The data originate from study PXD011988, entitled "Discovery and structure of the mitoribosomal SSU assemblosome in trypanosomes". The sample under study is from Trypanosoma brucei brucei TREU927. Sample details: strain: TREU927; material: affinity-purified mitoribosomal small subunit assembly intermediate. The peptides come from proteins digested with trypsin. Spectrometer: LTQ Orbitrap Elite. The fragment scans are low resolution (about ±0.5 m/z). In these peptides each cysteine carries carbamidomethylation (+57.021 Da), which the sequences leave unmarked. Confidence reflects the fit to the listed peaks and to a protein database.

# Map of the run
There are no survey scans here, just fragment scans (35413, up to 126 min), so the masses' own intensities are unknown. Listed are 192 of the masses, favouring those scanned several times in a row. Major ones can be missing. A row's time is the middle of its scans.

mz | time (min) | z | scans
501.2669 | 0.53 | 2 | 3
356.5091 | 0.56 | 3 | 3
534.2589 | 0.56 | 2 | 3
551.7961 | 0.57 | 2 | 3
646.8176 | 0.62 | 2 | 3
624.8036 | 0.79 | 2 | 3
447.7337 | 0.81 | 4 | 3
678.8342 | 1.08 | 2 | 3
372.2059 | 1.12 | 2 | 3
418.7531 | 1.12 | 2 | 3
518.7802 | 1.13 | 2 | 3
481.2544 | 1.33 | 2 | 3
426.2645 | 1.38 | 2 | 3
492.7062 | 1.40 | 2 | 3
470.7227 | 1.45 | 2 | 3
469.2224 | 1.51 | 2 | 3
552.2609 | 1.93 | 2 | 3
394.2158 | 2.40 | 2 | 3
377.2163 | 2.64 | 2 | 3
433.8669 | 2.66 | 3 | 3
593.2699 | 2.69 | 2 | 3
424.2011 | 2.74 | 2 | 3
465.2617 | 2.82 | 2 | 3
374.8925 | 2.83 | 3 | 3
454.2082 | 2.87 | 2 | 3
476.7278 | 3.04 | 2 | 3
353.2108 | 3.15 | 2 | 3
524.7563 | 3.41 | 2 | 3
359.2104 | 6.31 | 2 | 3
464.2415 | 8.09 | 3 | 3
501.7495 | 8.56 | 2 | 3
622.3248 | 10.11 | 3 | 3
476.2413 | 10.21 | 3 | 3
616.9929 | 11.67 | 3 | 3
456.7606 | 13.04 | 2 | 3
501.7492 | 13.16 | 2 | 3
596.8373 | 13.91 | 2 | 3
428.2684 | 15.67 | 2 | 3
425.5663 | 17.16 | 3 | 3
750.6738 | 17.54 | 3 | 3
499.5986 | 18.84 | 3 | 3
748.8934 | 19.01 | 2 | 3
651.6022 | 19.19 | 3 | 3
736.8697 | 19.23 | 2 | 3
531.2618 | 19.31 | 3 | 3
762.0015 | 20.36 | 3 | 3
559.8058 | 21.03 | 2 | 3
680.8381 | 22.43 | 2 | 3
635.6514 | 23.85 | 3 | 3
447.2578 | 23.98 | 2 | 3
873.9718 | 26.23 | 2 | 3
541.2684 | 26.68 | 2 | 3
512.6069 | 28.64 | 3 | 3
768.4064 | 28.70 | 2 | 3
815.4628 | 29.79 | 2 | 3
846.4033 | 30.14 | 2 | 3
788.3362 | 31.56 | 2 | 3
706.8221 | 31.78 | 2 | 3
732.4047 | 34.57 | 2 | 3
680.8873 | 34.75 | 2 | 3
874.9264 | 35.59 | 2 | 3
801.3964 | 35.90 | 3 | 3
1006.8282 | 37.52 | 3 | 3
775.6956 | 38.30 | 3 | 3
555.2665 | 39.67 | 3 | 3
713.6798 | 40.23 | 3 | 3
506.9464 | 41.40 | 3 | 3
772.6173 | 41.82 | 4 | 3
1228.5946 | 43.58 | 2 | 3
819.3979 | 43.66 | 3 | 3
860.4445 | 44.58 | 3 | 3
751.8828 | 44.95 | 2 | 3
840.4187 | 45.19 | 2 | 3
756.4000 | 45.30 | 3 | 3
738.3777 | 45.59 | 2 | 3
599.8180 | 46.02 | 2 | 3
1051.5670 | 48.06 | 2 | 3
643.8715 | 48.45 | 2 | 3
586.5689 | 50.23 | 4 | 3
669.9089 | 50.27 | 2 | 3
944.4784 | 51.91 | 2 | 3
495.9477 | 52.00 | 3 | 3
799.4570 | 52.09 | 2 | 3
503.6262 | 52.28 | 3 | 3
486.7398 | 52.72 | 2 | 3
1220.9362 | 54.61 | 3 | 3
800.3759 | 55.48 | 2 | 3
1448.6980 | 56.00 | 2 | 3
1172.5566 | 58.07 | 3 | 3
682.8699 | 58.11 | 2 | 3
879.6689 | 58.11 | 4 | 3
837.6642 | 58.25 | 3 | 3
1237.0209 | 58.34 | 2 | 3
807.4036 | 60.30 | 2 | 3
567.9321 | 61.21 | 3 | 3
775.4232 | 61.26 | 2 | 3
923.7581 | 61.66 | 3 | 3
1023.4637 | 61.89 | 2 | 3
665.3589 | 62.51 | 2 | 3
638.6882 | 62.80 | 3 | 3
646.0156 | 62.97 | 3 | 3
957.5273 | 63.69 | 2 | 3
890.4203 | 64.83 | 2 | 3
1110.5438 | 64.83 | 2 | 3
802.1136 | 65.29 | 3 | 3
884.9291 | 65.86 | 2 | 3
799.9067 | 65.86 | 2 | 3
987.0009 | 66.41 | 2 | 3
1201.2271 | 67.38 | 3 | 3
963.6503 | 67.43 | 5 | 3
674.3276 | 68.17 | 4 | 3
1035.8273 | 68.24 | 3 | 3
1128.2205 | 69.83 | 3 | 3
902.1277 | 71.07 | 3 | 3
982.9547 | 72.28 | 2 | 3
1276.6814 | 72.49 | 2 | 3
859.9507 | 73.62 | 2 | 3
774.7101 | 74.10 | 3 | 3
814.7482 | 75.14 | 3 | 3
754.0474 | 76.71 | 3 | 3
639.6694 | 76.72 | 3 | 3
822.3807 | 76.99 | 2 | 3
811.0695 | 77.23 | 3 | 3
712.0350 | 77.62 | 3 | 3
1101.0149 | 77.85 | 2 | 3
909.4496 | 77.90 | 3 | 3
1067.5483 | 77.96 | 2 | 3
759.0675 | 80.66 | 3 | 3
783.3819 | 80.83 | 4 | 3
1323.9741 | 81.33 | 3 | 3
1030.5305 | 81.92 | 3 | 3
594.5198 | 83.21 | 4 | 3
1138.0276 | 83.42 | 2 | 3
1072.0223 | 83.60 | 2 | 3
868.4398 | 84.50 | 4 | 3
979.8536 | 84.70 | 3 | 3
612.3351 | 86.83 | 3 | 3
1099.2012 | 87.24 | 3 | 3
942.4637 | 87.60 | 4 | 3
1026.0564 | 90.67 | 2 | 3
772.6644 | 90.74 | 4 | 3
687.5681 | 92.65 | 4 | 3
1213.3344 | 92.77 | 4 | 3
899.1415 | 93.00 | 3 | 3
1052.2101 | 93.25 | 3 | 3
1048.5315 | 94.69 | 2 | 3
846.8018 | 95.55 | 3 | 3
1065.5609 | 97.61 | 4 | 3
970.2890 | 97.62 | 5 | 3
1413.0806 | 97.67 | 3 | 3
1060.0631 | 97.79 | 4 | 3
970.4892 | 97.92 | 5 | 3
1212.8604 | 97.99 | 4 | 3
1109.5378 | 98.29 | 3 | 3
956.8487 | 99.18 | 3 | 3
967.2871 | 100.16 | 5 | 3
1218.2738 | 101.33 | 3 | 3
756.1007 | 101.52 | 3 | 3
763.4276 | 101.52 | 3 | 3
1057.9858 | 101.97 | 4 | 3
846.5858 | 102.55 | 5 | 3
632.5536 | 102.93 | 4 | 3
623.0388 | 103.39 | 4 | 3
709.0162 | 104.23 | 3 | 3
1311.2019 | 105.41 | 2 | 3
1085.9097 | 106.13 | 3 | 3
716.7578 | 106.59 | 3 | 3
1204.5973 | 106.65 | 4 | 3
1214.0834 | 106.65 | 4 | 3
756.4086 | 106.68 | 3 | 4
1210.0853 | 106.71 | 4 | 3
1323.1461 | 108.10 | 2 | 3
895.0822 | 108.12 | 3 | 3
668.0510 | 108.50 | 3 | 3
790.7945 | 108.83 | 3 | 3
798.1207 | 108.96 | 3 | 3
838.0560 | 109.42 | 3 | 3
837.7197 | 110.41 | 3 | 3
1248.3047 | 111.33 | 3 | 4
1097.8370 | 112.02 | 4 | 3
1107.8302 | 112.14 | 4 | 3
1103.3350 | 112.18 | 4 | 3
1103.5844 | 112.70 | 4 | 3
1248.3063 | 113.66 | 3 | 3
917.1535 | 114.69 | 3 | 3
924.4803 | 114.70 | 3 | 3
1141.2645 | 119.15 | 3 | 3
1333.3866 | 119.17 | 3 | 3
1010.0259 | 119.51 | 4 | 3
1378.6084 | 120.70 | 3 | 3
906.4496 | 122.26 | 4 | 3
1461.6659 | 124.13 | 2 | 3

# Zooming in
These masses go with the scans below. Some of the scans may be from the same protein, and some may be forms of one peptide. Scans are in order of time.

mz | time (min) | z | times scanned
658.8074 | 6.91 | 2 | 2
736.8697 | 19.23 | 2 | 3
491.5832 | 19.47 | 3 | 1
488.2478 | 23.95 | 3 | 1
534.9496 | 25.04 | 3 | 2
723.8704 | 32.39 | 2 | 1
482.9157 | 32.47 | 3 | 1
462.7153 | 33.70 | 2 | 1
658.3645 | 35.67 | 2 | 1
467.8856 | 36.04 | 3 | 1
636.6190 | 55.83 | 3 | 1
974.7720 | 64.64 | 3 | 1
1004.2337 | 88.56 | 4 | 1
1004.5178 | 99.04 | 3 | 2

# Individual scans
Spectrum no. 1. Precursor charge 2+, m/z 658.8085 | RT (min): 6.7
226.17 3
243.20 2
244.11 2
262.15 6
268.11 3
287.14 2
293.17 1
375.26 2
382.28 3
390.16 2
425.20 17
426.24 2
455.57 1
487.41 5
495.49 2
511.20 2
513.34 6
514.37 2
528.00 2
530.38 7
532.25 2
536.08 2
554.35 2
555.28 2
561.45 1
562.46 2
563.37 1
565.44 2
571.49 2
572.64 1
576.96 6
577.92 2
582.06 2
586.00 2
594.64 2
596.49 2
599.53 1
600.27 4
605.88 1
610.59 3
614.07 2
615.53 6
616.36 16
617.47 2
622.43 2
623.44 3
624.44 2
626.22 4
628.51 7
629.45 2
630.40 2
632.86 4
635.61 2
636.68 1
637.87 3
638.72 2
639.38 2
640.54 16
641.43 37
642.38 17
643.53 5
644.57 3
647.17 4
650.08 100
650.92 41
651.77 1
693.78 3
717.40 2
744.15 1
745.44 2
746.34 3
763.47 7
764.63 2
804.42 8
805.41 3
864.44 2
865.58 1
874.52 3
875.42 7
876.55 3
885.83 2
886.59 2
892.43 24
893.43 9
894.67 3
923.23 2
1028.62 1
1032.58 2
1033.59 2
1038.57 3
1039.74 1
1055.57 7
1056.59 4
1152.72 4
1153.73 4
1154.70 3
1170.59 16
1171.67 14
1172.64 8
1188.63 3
Fragment assignments:
262.15 → y(2)
425.20 → y(3)
554.35 → y(4)
717.40 → y(5)
804.42 → y(6)
1032.58 → y(8)
1188.63 → y(9)
513.34 → b(4)
763.47 → b(6)
892.43 → b(7)
1055.57 → b(8)
1170.59 → b(9)
268.11 → b(2)-NH3
746.34 → b(6)-NH3
874.52 → b(7)-H2O
875.42 → b(7)-NH3
1038.57 → b(8)-NH3
650.08 → prec-H2O++
426.24 → y(3) isotope
514.37 → b(4) isotope
764.63 → b(6) isotope
805.41 → y(6) isotope
876.55 → b(7)-NH3 isotope
893.43 → b(7) isotope
1039.74 → b(8)-NH3 isotope
1056.59 → b(8) isotope
1171.67 → b(9) isotope
Best hit: QRVESYEYDK (confidence 0.99)
From: Electron transfer protein, putative (Tb08.28L1.450, Q57YX5)

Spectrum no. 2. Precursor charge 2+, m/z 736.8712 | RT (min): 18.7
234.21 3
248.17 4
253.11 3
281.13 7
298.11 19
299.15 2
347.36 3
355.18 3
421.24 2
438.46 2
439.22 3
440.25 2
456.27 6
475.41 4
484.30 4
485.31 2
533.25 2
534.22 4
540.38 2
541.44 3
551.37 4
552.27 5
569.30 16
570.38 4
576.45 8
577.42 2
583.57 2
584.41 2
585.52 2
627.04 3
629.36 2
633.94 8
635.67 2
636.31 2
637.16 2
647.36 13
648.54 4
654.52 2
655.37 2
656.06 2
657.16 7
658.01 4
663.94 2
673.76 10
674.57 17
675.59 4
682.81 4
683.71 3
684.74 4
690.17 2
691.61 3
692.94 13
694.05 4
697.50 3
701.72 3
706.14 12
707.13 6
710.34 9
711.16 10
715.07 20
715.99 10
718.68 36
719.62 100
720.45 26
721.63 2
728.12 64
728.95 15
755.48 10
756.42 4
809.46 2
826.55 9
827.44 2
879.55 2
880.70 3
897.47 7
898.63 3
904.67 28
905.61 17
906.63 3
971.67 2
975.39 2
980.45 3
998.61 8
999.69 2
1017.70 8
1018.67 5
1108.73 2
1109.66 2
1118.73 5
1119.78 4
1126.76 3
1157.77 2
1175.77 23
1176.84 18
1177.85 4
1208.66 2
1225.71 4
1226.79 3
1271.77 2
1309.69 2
Fragment assignments:
248.17 → y(2)
347.36 → y(3)
475.41 → y(4)
576.45 → y(5)
647.36 → y(6)
718.68 → y(7)
904.67 → y(8)
1017.70 → y(9)
1118.73 → y(10)
1175.77 → y(11)
298.11 → b(2)
355.18 → b(3)
456.27 → b(4)
569.30 → b(5)
755.48 → b(6)
826.55 → b(7)
897.47 → b(8)
998.61 → b(9)
1126.76 → b(10)
1225.71 → b(11)
1157.77 → y(11)-H2O
551.37 → b(5)-H2O
879.55 → b(8)-H2O
1108.73 → b(10)-H2O
1208.66 → b(11)-NH3
1309.69 → b(12)-NH3
541.44 → a(5)
728.12 → prec-H2O++
570.38 → b(5) isotope
577.42 → y(5) isotope
648.54 → y(6) isotope
756.42 → b(6) isotope
827.44 → b(7) isotope
898.63 → b(8) isotope
905.61 → y(8) isotope
1018.67 → y(9) isotope
1119.78 → y(10) isotope
1176.84 → y(11) isotope
1226.79 → b(11) isotope
Best hit: CHGTLWAATQVTK (confidence 0.99)
From: Uncharacterized protein (Tb11.01.6285, Q381W9)

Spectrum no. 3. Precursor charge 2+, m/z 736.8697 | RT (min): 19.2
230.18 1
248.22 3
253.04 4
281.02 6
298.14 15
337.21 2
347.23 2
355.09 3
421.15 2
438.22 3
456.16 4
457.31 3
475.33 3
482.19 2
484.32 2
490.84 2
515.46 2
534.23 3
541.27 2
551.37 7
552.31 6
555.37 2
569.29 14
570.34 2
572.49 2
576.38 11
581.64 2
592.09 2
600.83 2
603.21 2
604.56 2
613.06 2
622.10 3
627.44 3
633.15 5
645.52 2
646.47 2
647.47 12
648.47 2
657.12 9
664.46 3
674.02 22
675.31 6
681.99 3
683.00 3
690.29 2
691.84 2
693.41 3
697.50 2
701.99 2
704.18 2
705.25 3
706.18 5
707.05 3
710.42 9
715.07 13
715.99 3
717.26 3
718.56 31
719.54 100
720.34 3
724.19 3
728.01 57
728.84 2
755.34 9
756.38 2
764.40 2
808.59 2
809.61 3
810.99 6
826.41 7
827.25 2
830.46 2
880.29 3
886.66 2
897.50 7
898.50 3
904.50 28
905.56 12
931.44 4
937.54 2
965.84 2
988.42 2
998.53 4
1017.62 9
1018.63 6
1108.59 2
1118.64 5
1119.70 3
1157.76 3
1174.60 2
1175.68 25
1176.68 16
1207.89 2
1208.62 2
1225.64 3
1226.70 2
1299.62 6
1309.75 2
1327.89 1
The same precursor as scan 2 and at about the same time. The peaks in common include that scan's y(4), y(5), y(6), y(7), y(8), y(9), y(10) and y(11).
Fragment assignments:
248.22 → y(2)
347.23 → y(3)
475.33 → y(4)
576.38 → y(5)
647.47 → y(6)
718.56 → y(7)
904.50 → y(8)
1017.62 → y(9)
1118.64 → y(10)
1175.68 → y(11)
657.12 → y(12)++
298.14 → b(2)
355.09 → b(3)
456.16 → b(4)
569.29 → b(5)
755.34 → b(6)
826.41 → b(7)
897.50 → b(8)
998.53 → b(9)
1225.64 → b(11)
1157.76 → y(11)-H2O
438.22 → b(4)-H2O
728.01 → prec-H2O++
570.34 → b(5) isotope
648.47 → y(6) isotope
756.38 → b(6) isotope
827.25 → b(7) isotope
898.50 → b(8) isotope
905.56 → y(8) isotope
1018.63 → y(9) isotope
1119.70 → y(10) isotope
1176.68 → y(11) isotope
1226.70 → b(11) isotope
Best hit: CHGTLWAATQVTK (confidence 0.99)
From: Uncharacterized protein (Tb11.01.6285, Q381W9)

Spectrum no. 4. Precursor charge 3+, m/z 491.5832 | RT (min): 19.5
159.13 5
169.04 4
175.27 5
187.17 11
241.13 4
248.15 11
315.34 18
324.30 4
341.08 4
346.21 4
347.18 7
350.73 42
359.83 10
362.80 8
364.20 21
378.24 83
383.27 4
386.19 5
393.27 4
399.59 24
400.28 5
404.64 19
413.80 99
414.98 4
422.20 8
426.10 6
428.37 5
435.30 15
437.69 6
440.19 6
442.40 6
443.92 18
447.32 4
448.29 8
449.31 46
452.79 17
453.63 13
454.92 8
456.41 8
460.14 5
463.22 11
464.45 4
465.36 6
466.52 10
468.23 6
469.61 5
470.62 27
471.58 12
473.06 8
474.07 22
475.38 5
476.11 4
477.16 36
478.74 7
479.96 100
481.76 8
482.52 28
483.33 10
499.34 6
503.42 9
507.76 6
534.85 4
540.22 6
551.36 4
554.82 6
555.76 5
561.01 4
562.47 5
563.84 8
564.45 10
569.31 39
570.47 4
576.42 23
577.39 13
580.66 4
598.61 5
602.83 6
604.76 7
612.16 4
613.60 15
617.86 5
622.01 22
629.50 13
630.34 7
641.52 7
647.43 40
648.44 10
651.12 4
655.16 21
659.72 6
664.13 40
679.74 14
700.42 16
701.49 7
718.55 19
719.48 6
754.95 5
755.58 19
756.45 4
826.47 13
The same neutral mass as scan 2, in a different charge state. Shared peaks include scan 2's b(5), b(7), y(2), y(4), y(5), y(6) and y(7).
Fragment assignments:
248.15 → y(2)
475.38 → y(4)
576.42 → y(5)
647.43 → y(6)
324.30 → y(6)++
718.55 → y(7)
359.83 → y(7)++
452.79 → y(8)++
569.31 → b(5)
378.24 → b(6)++
826.47 → b(7)
413.80 → b(7)++
449.31 → b(8)++
563.84 → b(10)++
613.60 → b(11)++
664.13 → b(12)++
159.13 → Imm-W
570.47 → b(5) isotope
648.44 → y(6) isotope
719.48 → y(7) isotope
Best hit: CHGTLWAATQVTK (confidence 0.99)
From: Uncharacterized protein (Tb11.01.6285, Q381W9)

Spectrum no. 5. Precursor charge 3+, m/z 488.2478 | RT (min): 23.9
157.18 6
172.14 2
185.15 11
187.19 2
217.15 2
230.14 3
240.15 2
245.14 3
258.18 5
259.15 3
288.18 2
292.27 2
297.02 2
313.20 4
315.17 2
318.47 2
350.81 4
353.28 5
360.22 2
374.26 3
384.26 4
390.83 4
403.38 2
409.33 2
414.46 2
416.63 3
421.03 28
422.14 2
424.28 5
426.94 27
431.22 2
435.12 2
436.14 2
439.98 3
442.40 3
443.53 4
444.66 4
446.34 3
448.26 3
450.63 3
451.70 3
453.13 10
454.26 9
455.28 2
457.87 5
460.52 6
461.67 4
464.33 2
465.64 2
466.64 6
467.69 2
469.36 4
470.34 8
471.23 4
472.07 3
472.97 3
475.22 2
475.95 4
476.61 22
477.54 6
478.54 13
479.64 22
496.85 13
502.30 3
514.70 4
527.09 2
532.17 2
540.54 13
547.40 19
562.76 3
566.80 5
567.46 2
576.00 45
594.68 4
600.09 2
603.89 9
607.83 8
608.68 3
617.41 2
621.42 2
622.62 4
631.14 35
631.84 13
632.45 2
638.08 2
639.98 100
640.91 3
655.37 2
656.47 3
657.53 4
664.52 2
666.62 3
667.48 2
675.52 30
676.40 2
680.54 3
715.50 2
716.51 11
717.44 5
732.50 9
Fragment assignments:
540.54 → y(8)++
576.00 → y(9)++
639.98 → y(10)++
426.94 → y(10)+++
675.52 → y(11)++
185.15 → b(2)
313.20 → b(3)
Best hit: LAQATMFHQLM[+15.9949]R (confidence 0.70); else LAQATM[+15.9949]FHQLMR (confidence 0.30)
From: Uncharacterized protein (Tb11.01.6285, Q381W9)

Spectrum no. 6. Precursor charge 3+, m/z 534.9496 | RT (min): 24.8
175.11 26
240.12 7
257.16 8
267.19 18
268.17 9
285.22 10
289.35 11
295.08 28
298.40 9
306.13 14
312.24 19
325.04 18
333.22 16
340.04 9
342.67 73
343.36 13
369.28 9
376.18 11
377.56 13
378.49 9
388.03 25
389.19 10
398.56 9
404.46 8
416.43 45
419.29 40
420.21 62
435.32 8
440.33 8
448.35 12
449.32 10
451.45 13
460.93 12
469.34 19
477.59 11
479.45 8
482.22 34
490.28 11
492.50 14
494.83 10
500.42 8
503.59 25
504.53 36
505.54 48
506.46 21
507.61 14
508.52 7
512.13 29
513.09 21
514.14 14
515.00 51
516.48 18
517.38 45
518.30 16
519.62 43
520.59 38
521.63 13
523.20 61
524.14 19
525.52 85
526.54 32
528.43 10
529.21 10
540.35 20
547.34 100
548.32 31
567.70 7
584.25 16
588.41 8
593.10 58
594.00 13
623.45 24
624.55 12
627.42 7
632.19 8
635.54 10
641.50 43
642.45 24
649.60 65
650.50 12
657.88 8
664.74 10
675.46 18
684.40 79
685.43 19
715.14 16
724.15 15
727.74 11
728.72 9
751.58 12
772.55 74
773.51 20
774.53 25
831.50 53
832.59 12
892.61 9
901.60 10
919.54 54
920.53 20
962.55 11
Fragment assignments:
175.11 → y(1)
306.13 → y(2)
419.29 → y(3)
547.34 → y(4)
684.40 → y(5)
831.50 → y(6)
416.43 → y(6)++
962.55 → y(7)
482.22 → y(7)++
567.70 → y(9)++
632.19 → y(10)++
724.15 → y(12)++
469.34 → b(4)
540.35 → b(5)
641.50 → b(6)
772.55 → b(7)
919.54 → b(8)
593.10 → b(10)++
649.60 → b(11)++
715.14 → b(12)++ or y(12)-H2O++
548.32 → y(4) isotope
642.45 → b(6) isotope
685.43 → y(5) isotope
773.51 → b(7) isotope
832.59 → y(6) isotope
920.53 → b(8) isotope
Best hit: RLAQATMFHQLMR (confidence 0.99)
From: Uncharacterized protein (Tb11.01.6285, Q381W9)

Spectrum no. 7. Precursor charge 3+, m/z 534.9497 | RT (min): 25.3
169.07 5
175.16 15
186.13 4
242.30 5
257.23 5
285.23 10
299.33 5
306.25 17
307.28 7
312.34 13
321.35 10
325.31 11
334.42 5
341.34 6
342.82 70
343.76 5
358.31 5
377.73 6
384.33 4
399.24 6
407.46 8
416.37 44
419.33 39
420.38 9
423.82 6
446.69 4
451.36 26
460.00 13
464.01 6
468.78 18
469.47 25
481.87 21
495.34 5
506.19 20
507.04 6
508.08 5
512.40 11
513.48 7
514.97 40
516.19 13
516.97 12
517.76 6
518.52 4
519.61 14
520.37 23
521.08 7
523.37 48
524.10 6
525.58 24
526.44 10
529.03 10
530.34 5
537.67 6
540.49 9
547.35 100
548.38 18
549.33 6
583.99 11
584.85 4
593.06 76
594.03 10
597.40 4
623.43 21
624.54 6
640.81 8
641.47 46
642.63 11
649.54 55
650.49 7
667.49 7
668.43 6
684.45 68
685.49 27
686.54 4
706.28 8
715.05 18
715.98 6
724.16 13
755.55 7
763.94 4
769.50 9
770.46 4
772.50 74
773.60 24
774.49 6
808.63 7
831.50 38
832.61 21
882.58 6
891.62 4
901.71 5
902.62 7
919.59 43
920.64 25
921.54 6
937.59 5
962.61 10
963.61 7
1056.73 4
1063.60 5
Same precursor as scan 6. Shared peaks include that scan's y(3), y(4), y(5), y(6), y(6)++, y(7), y(7)++ and y(12)++.
Fragment assignments:
175.16 → y(1)
306.25 → y(2)
419.33 → y(3)
547.35 → y(4)
684.45 → y(5)
342.82 → y(5)++
831.50 → y(6)
416.37 → y(6)++
962.61 → y(7)
481.87 → y(7)++
1063.60 → y(8)
724.16 → y(12)++
341.34 → b(3)
469.47 → b(4)
540.49 → b(5)
641.47 → b(6)
321.35 → b(6)++
772.50 → b(7)
919.59 → b(8)
1056.73 → b(9)
593.06 → b(10)++
649.54 → b(11)++
530.34 → y(4)-NH3
312.34 → b(6)-H2O++
583.99 → b(10)-H2O++
242.30 → a(2)
512.40 → a(5)
451.36 → b(4)-H2O or b(8)-H2O++
523.37 → b(5)-NH3 or y(8)-H2O++
715.05 → b(12)++ or y(12)-H2O++
420.38 → y(3) isotope
548.38 → y(4) isotope
642.63 → b(6) isotope
685.49 → y(5) isotope
773.60 → b(7) isotope
832.61 → y(6) isotope
920.64 → b(8) isotope
963.61 → y(7) isotope
Best hit: RLAQATMFHQLMR (confidence 0.99)
From: Uncharacterized protein (Tb11.01.6285, Q381W9)

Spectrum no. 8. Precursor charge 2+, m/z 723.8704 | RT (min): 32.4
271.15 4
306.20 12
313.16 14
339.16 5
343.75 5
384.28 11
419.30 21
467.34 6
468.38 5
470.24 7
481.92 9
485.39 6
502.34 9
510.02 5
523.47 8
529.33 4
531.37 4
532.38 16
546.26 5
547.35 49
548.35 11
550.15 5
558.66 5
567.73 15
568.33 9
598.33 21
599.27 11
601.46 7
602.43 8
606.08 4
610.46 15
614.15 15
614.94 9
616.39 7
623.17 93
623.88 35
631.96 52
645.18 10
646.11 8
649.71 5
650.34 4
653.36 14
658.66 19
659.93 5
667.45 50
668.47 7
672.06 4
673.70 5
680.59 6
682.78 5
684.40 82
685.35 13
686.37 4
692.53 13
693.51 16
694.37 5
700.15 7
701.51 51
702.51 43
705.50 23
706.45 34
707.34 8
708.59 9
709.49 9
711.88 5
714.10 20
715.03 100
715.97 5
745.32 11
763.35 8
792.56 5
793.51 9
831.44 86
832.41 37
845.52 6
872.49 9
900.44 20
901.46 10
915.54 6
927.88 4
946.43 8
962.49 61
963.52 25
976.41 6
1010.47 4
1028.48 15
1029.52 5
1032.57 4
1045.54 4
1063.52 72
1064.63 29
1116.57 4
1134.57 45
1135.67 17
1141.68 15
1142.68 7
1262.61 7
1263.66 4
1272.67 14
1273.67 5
Relative to scan 6, the neutral mass is about 156.10 Da lighter. Shared peaks include scan 6's y(3), y(4), y(5), y(6), y(7), y(7)++, y(9)++ and y(10)++. Shifted by that mass: that scan's b(4) to 313.16 (b(3) here), b(5) to 384.28 (b(4) here), b(6) to 485.39 (b(5) here), b(7) to 616.39 (b(6) here), b(8) to 763.35 (b(7) here).
Fragment assignments:
306.20 → y(2)
419.30 → y(3)
547.35 → y(4)
684.40 → y(5)
831.44 → y(6)
962.49 → y(7)
481.92 → y(7)++
1063.52 → y(8)
532.38 → y(8)++
1134.57 → y(9)
567.73 → y(9)++
1262.61 → y(10)
631.96 → y(10)++
667.45 → y(11)++
313.16 → b(3)
384.28 → b(4)
485.39 → b(5)
616.39 → b(6)
763.35 → b(7)
900.44 → b(8)
1028.48 → b(9)
1141.68 → b(10)
1272.67 → b(11)
529.33 → y(4)-H2O
1045.54 → y(8)-H2O
1116.57 → y(9)-H2O
467.34 → b(5)-H2O
598.33 → b(6)-H2O
745.32 → b(7)-H2O
1010.47 → b(9)-H2O
872.49 → a(8)
715.03 → prec-H2O++
548.35 → y(4) isotope
685.35 → y(5) isotope
832.41 → y(6) isotope
901.46 → b(8) isotope
963.52 → y(7) isotope
1029.52 → b(9) isotope
1064.63 → y(8) isotope
1135.67 → y(9) isotope
1142.68 → b(10) isotope
1263.66 → y(10) isotope
1273.67 → b(11) isotope
Best hit: LAQATMFHQLMR (confidence 0.99)
From: Uncharacterized protein (Tb11.01.6285, Q381W9)

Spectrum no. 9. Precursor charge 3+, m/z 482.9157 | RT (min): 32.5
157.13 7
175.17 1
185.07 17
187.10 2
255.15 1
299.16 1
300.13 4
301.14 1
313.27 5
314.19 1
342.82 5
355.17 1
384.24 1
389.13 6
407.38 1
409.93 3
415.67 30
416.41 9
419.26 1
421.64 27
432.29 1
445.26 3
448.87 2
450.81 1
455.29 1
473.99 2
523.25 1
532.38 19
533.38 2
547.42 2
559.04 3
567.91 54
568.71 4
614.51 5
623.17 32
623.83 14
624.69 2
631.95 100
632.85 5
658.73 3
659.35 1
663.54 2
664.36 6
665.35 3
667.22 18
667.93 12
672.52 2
The same neutral mass as scan 8, in a different charge state and at about the same time. The peaks in common include scan 8's b(3), y(8)++, y(9)++ and y(10)++.
Fragment assignments:
342.82 → y(5)++
416.41 → y(6)++
532.38 → y(8)++
567.91 → y(9)++
631.95 → y(10)++
421.64 → y(10)+++
185.07 → b(2)
313.27 → b(3)
667.22 → y(11)++ or y(5)-NH3
Best hit: LAQATMFHQLMR (confidence 0.99)
From: Uncharacterized protein (Tb11.01.6285, Q381W9)

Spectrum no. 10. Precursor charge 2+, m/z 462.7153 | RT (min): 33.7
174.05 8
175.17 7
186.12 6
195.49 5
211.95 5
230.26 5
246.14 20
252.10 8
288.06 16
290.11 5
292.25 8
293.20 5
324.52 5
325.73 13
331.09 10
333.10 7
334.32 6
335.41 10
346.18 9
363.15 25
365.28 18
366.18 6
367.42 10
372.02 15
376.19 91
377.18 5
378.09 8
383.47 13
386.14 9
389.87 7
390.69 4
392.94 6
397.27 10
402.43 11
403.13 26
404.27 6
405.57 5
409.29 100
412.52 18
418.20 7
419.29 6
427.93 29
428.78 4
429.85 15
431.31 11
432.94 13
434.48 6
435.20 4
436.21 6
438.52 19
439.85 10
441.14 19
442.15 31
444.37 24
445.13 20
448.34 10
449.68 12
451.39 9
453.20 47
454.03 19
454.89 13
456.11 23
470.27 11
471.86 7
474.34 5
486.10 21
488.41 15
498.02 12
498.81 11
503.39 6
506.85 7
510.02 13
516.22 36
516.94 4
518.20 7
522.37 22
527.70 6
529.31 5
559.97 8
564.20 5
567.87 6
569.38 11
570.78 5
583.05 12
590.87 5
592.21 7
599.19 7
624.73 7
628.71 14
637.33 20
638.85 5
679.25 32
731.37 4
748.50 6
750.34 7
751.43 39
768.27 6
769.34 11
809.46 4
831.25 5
Fragment assignments:
246.14 → y(2)
409.29 → y(3)
522.37 → y(4)
637.33 → y(5)
751.43 → y(6)
376.19 → y(6)++
174.05 → b(1)
288.06 → b(2)
403.13 → b(3)
516.22 → b(4)
679.25 → b(5)
750.34 → b(6)
386.14 → b(3)-NH3
404.27 → b(3) isotope
Best hit: [+42.0106]-MNDIYAR (confidence 0.99)
From: Uncharacterized protein (Tb11.01.6285, Q381W9)

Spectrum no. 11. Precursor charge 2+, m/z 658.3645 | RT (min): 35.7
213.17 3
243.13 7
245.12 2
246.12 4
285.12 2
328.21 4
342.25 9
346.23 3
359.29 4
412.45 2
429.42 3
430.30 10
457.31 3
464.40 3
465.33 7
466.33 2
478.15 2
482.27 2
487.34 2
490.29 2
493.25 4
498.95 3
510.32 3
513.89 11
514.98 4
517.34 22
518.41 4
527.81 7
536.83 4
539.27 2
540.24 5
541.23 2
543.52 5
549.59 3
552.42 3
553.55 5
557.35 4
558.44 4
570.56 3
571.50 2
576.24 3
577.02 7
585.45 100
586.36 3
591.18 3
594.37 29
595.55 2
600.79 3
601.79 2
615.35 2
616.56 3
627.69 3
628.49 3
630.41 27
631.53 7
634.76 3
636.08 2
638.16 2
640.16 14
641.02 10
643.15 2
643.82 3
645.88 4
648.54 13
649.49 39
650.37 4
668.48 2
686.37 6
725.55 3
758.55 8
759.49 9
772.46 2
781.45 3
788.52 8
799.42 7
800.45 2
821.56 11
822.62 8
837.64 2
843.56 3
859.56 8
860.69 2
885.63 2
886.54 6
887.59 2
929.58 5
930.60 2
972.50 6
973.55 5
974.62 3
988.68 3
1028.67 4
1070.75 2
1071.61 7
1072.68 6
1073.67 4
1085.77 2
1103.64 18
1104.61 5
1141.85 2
Fragment assignments:
246.12 → y(2)
359.29 → y(3)
430.30 → y(4)
517.34 → y(5)
630.41 → y(6)
758.55 → y(7)
859.56 → y(8)
1103.64 → y(10)
213.17 → b(2)
328.21 → b(3)
457.31 → b(4)
686.37 → b(6)
799.42 → b(7)
886.54 → b(8)
1070.75 → b(10)
342.25 → y(3)-NH3
540.24 → b(5)-H2O
781.45 → b(7)-H2O
649.49 → prec-H2O++
518.41 → y(5) isotope
541.23 → b(5)-H2O isotope
631.53 → y(6) isotope
800.45 → b(7) isotope
860.69 → y(8) isotope
887.59 → b(8) isotope
1104.61 → y(10) isotope
Best hit: LVDETQISALAR (confidence 0.99)
From: ATP-dependent protease ATPase subunit HslU2 (HslU2, Q382V8)

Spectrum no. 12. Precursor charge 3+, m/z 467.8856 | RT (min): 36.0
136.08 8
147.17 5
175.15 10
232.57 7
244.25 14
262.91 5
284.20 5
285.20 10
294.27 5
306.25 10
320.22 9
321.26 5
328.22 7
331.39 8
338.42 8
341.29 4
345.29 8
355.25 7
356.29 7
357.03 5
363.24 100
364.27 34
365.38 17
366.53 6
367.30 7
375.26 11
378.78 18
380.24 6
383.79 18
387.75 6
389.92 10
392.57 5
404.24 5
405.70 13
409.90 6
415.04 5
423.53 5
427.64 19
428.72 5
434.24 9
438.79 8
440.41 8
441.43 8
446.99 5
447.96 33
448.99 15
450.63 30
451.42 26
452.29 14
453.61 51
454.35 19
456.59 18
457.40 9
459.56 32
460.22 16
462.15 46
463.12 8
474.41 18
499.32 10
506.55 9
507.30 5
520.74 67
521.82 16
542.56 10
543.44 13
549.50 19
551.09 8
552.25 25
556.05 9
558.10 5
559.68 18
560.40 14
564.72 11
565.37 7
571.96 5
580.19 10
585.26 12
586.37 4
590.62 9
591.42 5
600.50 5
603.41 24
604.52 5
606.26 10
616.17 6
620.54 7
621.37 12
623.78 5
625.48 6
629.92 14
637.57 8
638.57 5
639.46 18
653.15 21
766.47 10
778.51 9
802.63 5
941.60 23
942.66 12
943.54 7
Fragment assignments:
175.15 → y(1)
306.25 → y(2)
363.24 → y(3)
621.37 → y(11)++
459.56 → b(4)
427.64 → b(7)++
328.22 → b(3)-H2O
441.43 → b(4)-H2O
364.27 → y(3) isotope
Best hit: CKGLSCFSVGMR (confidence 0.90)
From: FYVE-type domain-containing protein (Tb07.6C8.230, Q57UC6)

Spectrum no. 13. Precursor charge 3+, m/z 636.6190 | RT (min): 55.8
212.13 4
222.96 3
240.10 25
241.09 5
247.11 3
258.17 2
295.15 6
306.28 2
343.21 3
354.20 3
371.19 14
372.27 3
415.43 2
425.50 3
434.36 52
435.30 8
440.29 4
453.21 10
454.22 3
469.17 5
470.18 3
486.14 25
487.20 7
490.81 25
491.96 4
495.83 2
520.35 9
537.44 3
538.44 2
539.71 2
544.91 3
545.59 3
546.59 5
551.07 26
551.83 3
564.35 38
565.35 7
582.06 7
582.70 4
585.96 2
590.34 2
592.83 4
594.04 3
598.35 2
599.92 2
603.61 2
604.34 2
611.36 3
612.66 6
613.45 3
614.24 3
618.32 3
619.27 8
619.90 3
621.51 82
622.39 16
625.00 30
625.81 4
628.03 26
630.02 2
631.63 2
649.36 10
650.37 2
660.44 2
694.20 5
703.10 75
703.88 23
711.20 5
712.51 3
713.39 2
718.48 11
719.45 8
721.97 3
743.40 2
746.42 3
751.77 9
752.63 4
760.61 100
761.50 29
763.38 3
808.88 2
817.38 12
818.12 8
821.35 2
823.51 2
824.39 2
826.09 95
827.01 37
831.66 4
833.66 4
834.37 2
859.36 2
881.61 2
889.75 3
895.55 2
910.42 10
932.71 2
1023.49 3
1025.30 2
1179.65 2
Fragment assignments:
306.28 → y(2)
453.21 → y(3)
711.20 → y(5)
434.36 → y(6)++
490.81 → y(7)++
564.35 → y(8)++
621.51 → y(9)++
703.10 → y(10)++
760.61 → y(11)++
826.09 → y(12)++
551.07 → y(12)+++
258.17 → b(2)
240.10 → b(2)-H2O
371.19 → b(3)-H2O
486.14 → b(4)-H2O
649.36 → b(5)-H2O
910.42 → b(7)-H2O
751.77 → y(11)-H2O++ or y(11)-NH3++
372.27 → b(3)-H2O isotope
454.22 → y(3) isotope
650.37 → b(5)-H2O isotope
Best hit: EQMDYNFIREEFMR (confidence 0.99)
From: Uncharacterized protein (Tb11.01.6285, Q381W9)

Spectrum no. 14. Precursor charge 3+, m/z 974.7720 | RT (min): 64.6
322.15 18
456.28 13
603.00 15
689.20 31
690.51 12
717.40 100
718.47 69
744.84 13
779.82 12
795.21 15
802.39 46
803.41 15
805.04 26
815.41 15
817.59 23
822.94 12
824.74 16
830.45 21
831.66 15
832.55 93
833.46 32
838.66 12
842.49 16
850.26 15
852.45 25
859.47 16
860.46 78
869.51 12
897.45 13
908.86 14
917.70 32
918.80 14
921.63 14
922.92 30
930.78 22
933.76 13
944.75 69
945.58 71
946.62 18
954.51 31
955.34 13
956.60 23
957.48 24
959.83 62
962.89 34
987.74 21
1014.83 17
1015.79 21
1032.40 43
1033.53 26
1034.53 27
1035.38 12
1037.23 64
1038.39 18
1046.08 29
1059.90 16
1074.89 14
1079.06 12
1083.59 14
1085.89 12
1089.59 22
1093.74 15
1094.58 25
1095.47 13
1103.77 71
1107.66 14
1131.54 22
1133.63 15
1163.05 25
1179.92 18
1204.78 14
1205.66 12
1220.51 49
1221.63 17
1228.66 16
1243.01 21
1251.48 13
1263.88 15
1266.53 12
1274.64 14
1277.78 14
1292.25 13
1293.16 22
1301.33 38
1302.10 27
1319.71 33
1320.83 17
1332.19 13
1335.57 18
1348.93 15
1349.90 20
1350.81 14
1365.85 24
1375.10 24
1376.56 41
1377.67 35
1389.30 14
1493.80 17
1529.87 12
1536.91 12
Fragment assignments: no assignments
Best hit: no reliable match

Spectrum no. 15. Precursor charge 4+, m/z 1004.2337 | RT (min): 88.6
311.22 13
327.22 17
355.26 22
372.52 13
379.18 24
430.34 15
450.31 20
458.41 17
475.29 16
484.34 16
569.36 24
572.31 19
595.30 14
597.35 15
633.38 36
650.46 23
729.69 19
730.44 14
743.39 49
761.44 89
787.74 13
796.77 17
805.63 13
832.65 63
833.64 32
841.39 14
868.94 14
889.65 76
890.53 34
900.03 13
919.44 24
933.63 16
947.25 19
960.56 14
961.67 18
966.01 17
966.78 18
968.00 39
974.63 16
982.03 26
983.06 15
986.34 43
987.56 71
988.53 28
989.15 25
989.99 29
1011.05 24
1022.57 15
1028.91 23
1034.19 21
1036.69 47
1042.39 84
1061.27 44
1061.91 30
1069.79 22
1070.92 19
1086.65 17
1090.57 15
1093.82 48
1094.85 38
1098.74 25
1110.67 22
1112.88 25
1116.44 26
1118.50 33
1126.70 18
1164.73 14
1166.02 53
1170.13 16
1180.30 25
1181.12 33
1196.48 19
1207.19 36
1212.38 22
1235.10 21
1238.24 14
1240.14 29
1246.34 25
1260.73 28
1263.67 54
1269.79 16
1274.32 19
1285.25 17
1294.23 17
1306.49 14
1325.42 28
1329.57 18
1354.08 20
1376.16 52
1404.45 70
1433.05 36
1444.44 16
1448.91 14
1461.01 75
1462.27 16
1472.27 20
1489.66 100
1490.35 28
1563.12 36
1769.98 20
Fragment assignments:
805.63 → y(9)
919.44 → y(11)
1098.74 → y(24)++
597.35 → b(6)
974.63 → b(9)
1404.45 → b(13)
1118.50 → b(20)++
1260.73 → b(23)++
1329.57 → b(24)++
841.39 → b(8)-H2O
569.36 → a(6)
989.99 → b(28)+++ or b(18)++
Best hit: GAVQLQMMDMIADLDVSCRTKVGHGVGPAGGGAGGVSGTTR (confidence 0.30); else something else (confidence 0.70)

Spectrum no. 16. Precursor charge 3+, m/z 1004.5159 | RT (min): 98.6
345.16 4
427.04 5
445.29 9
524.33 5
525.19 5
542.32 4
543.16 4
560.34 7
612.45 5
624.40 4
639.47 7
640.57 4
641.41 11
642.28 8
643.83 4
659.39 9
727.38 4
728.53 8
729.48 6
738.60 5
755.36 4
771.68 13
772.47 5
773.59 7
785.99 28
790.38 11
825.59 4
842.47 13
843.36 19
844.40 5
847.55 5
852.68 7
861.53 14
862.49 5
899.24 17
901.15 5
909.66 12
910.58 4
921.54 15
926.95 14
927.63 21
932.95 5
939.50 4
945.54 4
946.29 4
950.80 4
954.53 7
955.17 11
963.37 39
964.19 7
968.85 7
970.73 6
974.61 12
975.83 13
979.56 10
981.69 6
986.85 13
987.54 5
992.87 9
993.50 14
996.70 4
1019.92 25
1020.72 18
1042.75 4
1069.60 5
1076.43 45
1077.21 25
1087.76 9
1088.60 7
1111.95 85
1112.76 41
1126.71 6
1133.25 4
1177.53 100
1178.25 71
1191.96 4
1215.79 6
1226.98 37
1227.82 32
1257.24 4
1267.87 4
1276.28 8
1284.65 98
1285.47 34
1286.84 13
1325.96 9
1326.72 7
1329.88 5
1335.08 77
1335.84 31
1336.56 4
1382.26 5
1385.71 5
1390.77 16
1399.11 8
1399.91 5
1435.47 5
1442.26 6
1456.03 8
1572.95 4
Fragment assignments:
639.47 → y(5)
738.60 → y(6)
852.68 → y(7)
909.66 → y(8)
996.70 → y(9)
728.53 → y(13)++
785.99 → y(14)++
842.47 → y(15)++
899.24 → y(16)++
963.37 → y(17)++
1019.92 → y(18)++
1076.43 → y(19)++
1111.95 → y(20)++
1177.53 → y(21)++
1226.98 → y(22)++
1284.65 → y(23)++
1335.08 → y(24)++
1399.11 → y(25)++
975.83 → y(27)+++
445.29 → b(5)
560.34 → b(6)
659.39 → b(7)
790.38 → b(8)
861.53 → b(9)
974.61 → b(10)
1087.76 → b(11)
1215.79 → b(12)
979.56 → y(9)-NH3
543.16 → b(6)-NH3
641.41 → b(7)-H2O
843.36 → b(9)-H2O
1069.60 → b(11)-H2O
1178.25 → b(23)-H2O++
640.57 → y(5) isotope
862.49 → b(9) isotope
910.58 → y(8) isotope
1088.60 → b(11) isotope
Best hit: SGAQTDVMALLQLLDAVCESGNVTHLIR (confidence 0.99)
From: Electron transfer protein, putative (Tb08.28L1.450, Q57YX5)

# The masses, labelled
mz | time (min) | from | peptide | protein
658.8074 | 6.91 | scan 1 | QRVESYEYDK | Tb08.28L1.450
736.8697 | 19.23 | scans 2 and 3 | CHGTLWAATQVTK | Uncharacterized protein (Q381W9)
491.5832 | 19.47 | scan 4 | CHGTLWAATQVTK | Uncharacterized protein (Q381W9)
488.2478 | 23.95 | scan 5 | LAQATMFHQLM[+15.9949]R (site uncertain) | Uncharacterized protein (Q381W9)
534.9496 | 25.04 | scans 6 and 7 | RLAQATMFHQLMR | Uncharacterized protein (Q381W9)
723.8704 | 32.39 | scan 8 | LAQATMFHQLMR | Uncharacterized protein (Q381W9)
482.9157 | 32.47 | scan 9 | LAQATMFHQLMR | Uncharacterized protein (Q381W9)
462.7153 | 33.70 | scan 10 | [+42.0106]-MNDIYAR | Uncharacterized protein (Q381W9)
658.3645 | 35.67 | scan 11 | LVDETQISALAR | HslU2
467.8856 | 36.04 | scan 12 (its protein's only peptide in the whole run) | CKGLSCFSVGMR | Tb07.6C8.230 (rests on one peptide)
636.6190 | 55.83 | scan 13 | EQMDYNFIREEFMR | Uncharacterized protein (Q381W9)
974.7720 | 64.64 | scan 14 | unknown | -
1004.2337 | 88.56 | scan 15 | GAVQLQMMDMIADLDVSCRTKVGHGVGPAGGGAGGVSGTTR (only a guess) | -
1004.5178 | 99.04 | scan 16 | SGAQTDVMALLQLLDAVCESGNVTHLIR | Tb08.28L1.450

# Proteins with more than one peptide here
- Scans 1 and 16: 2 peptides of Electron transfer protein, putative (Tb08.28L1.450, Q57YX5). These scans cover residues 42-51 and 180-207 of its 242 residues.
- Scans 2, 3, 4, 5, 6, 7, 8, 9, 10 and 13: 5 peptides of Uncharacterized protein (Tb11.01.6285, Q381W9). These scans cover residues 1-47 of its 144 residues.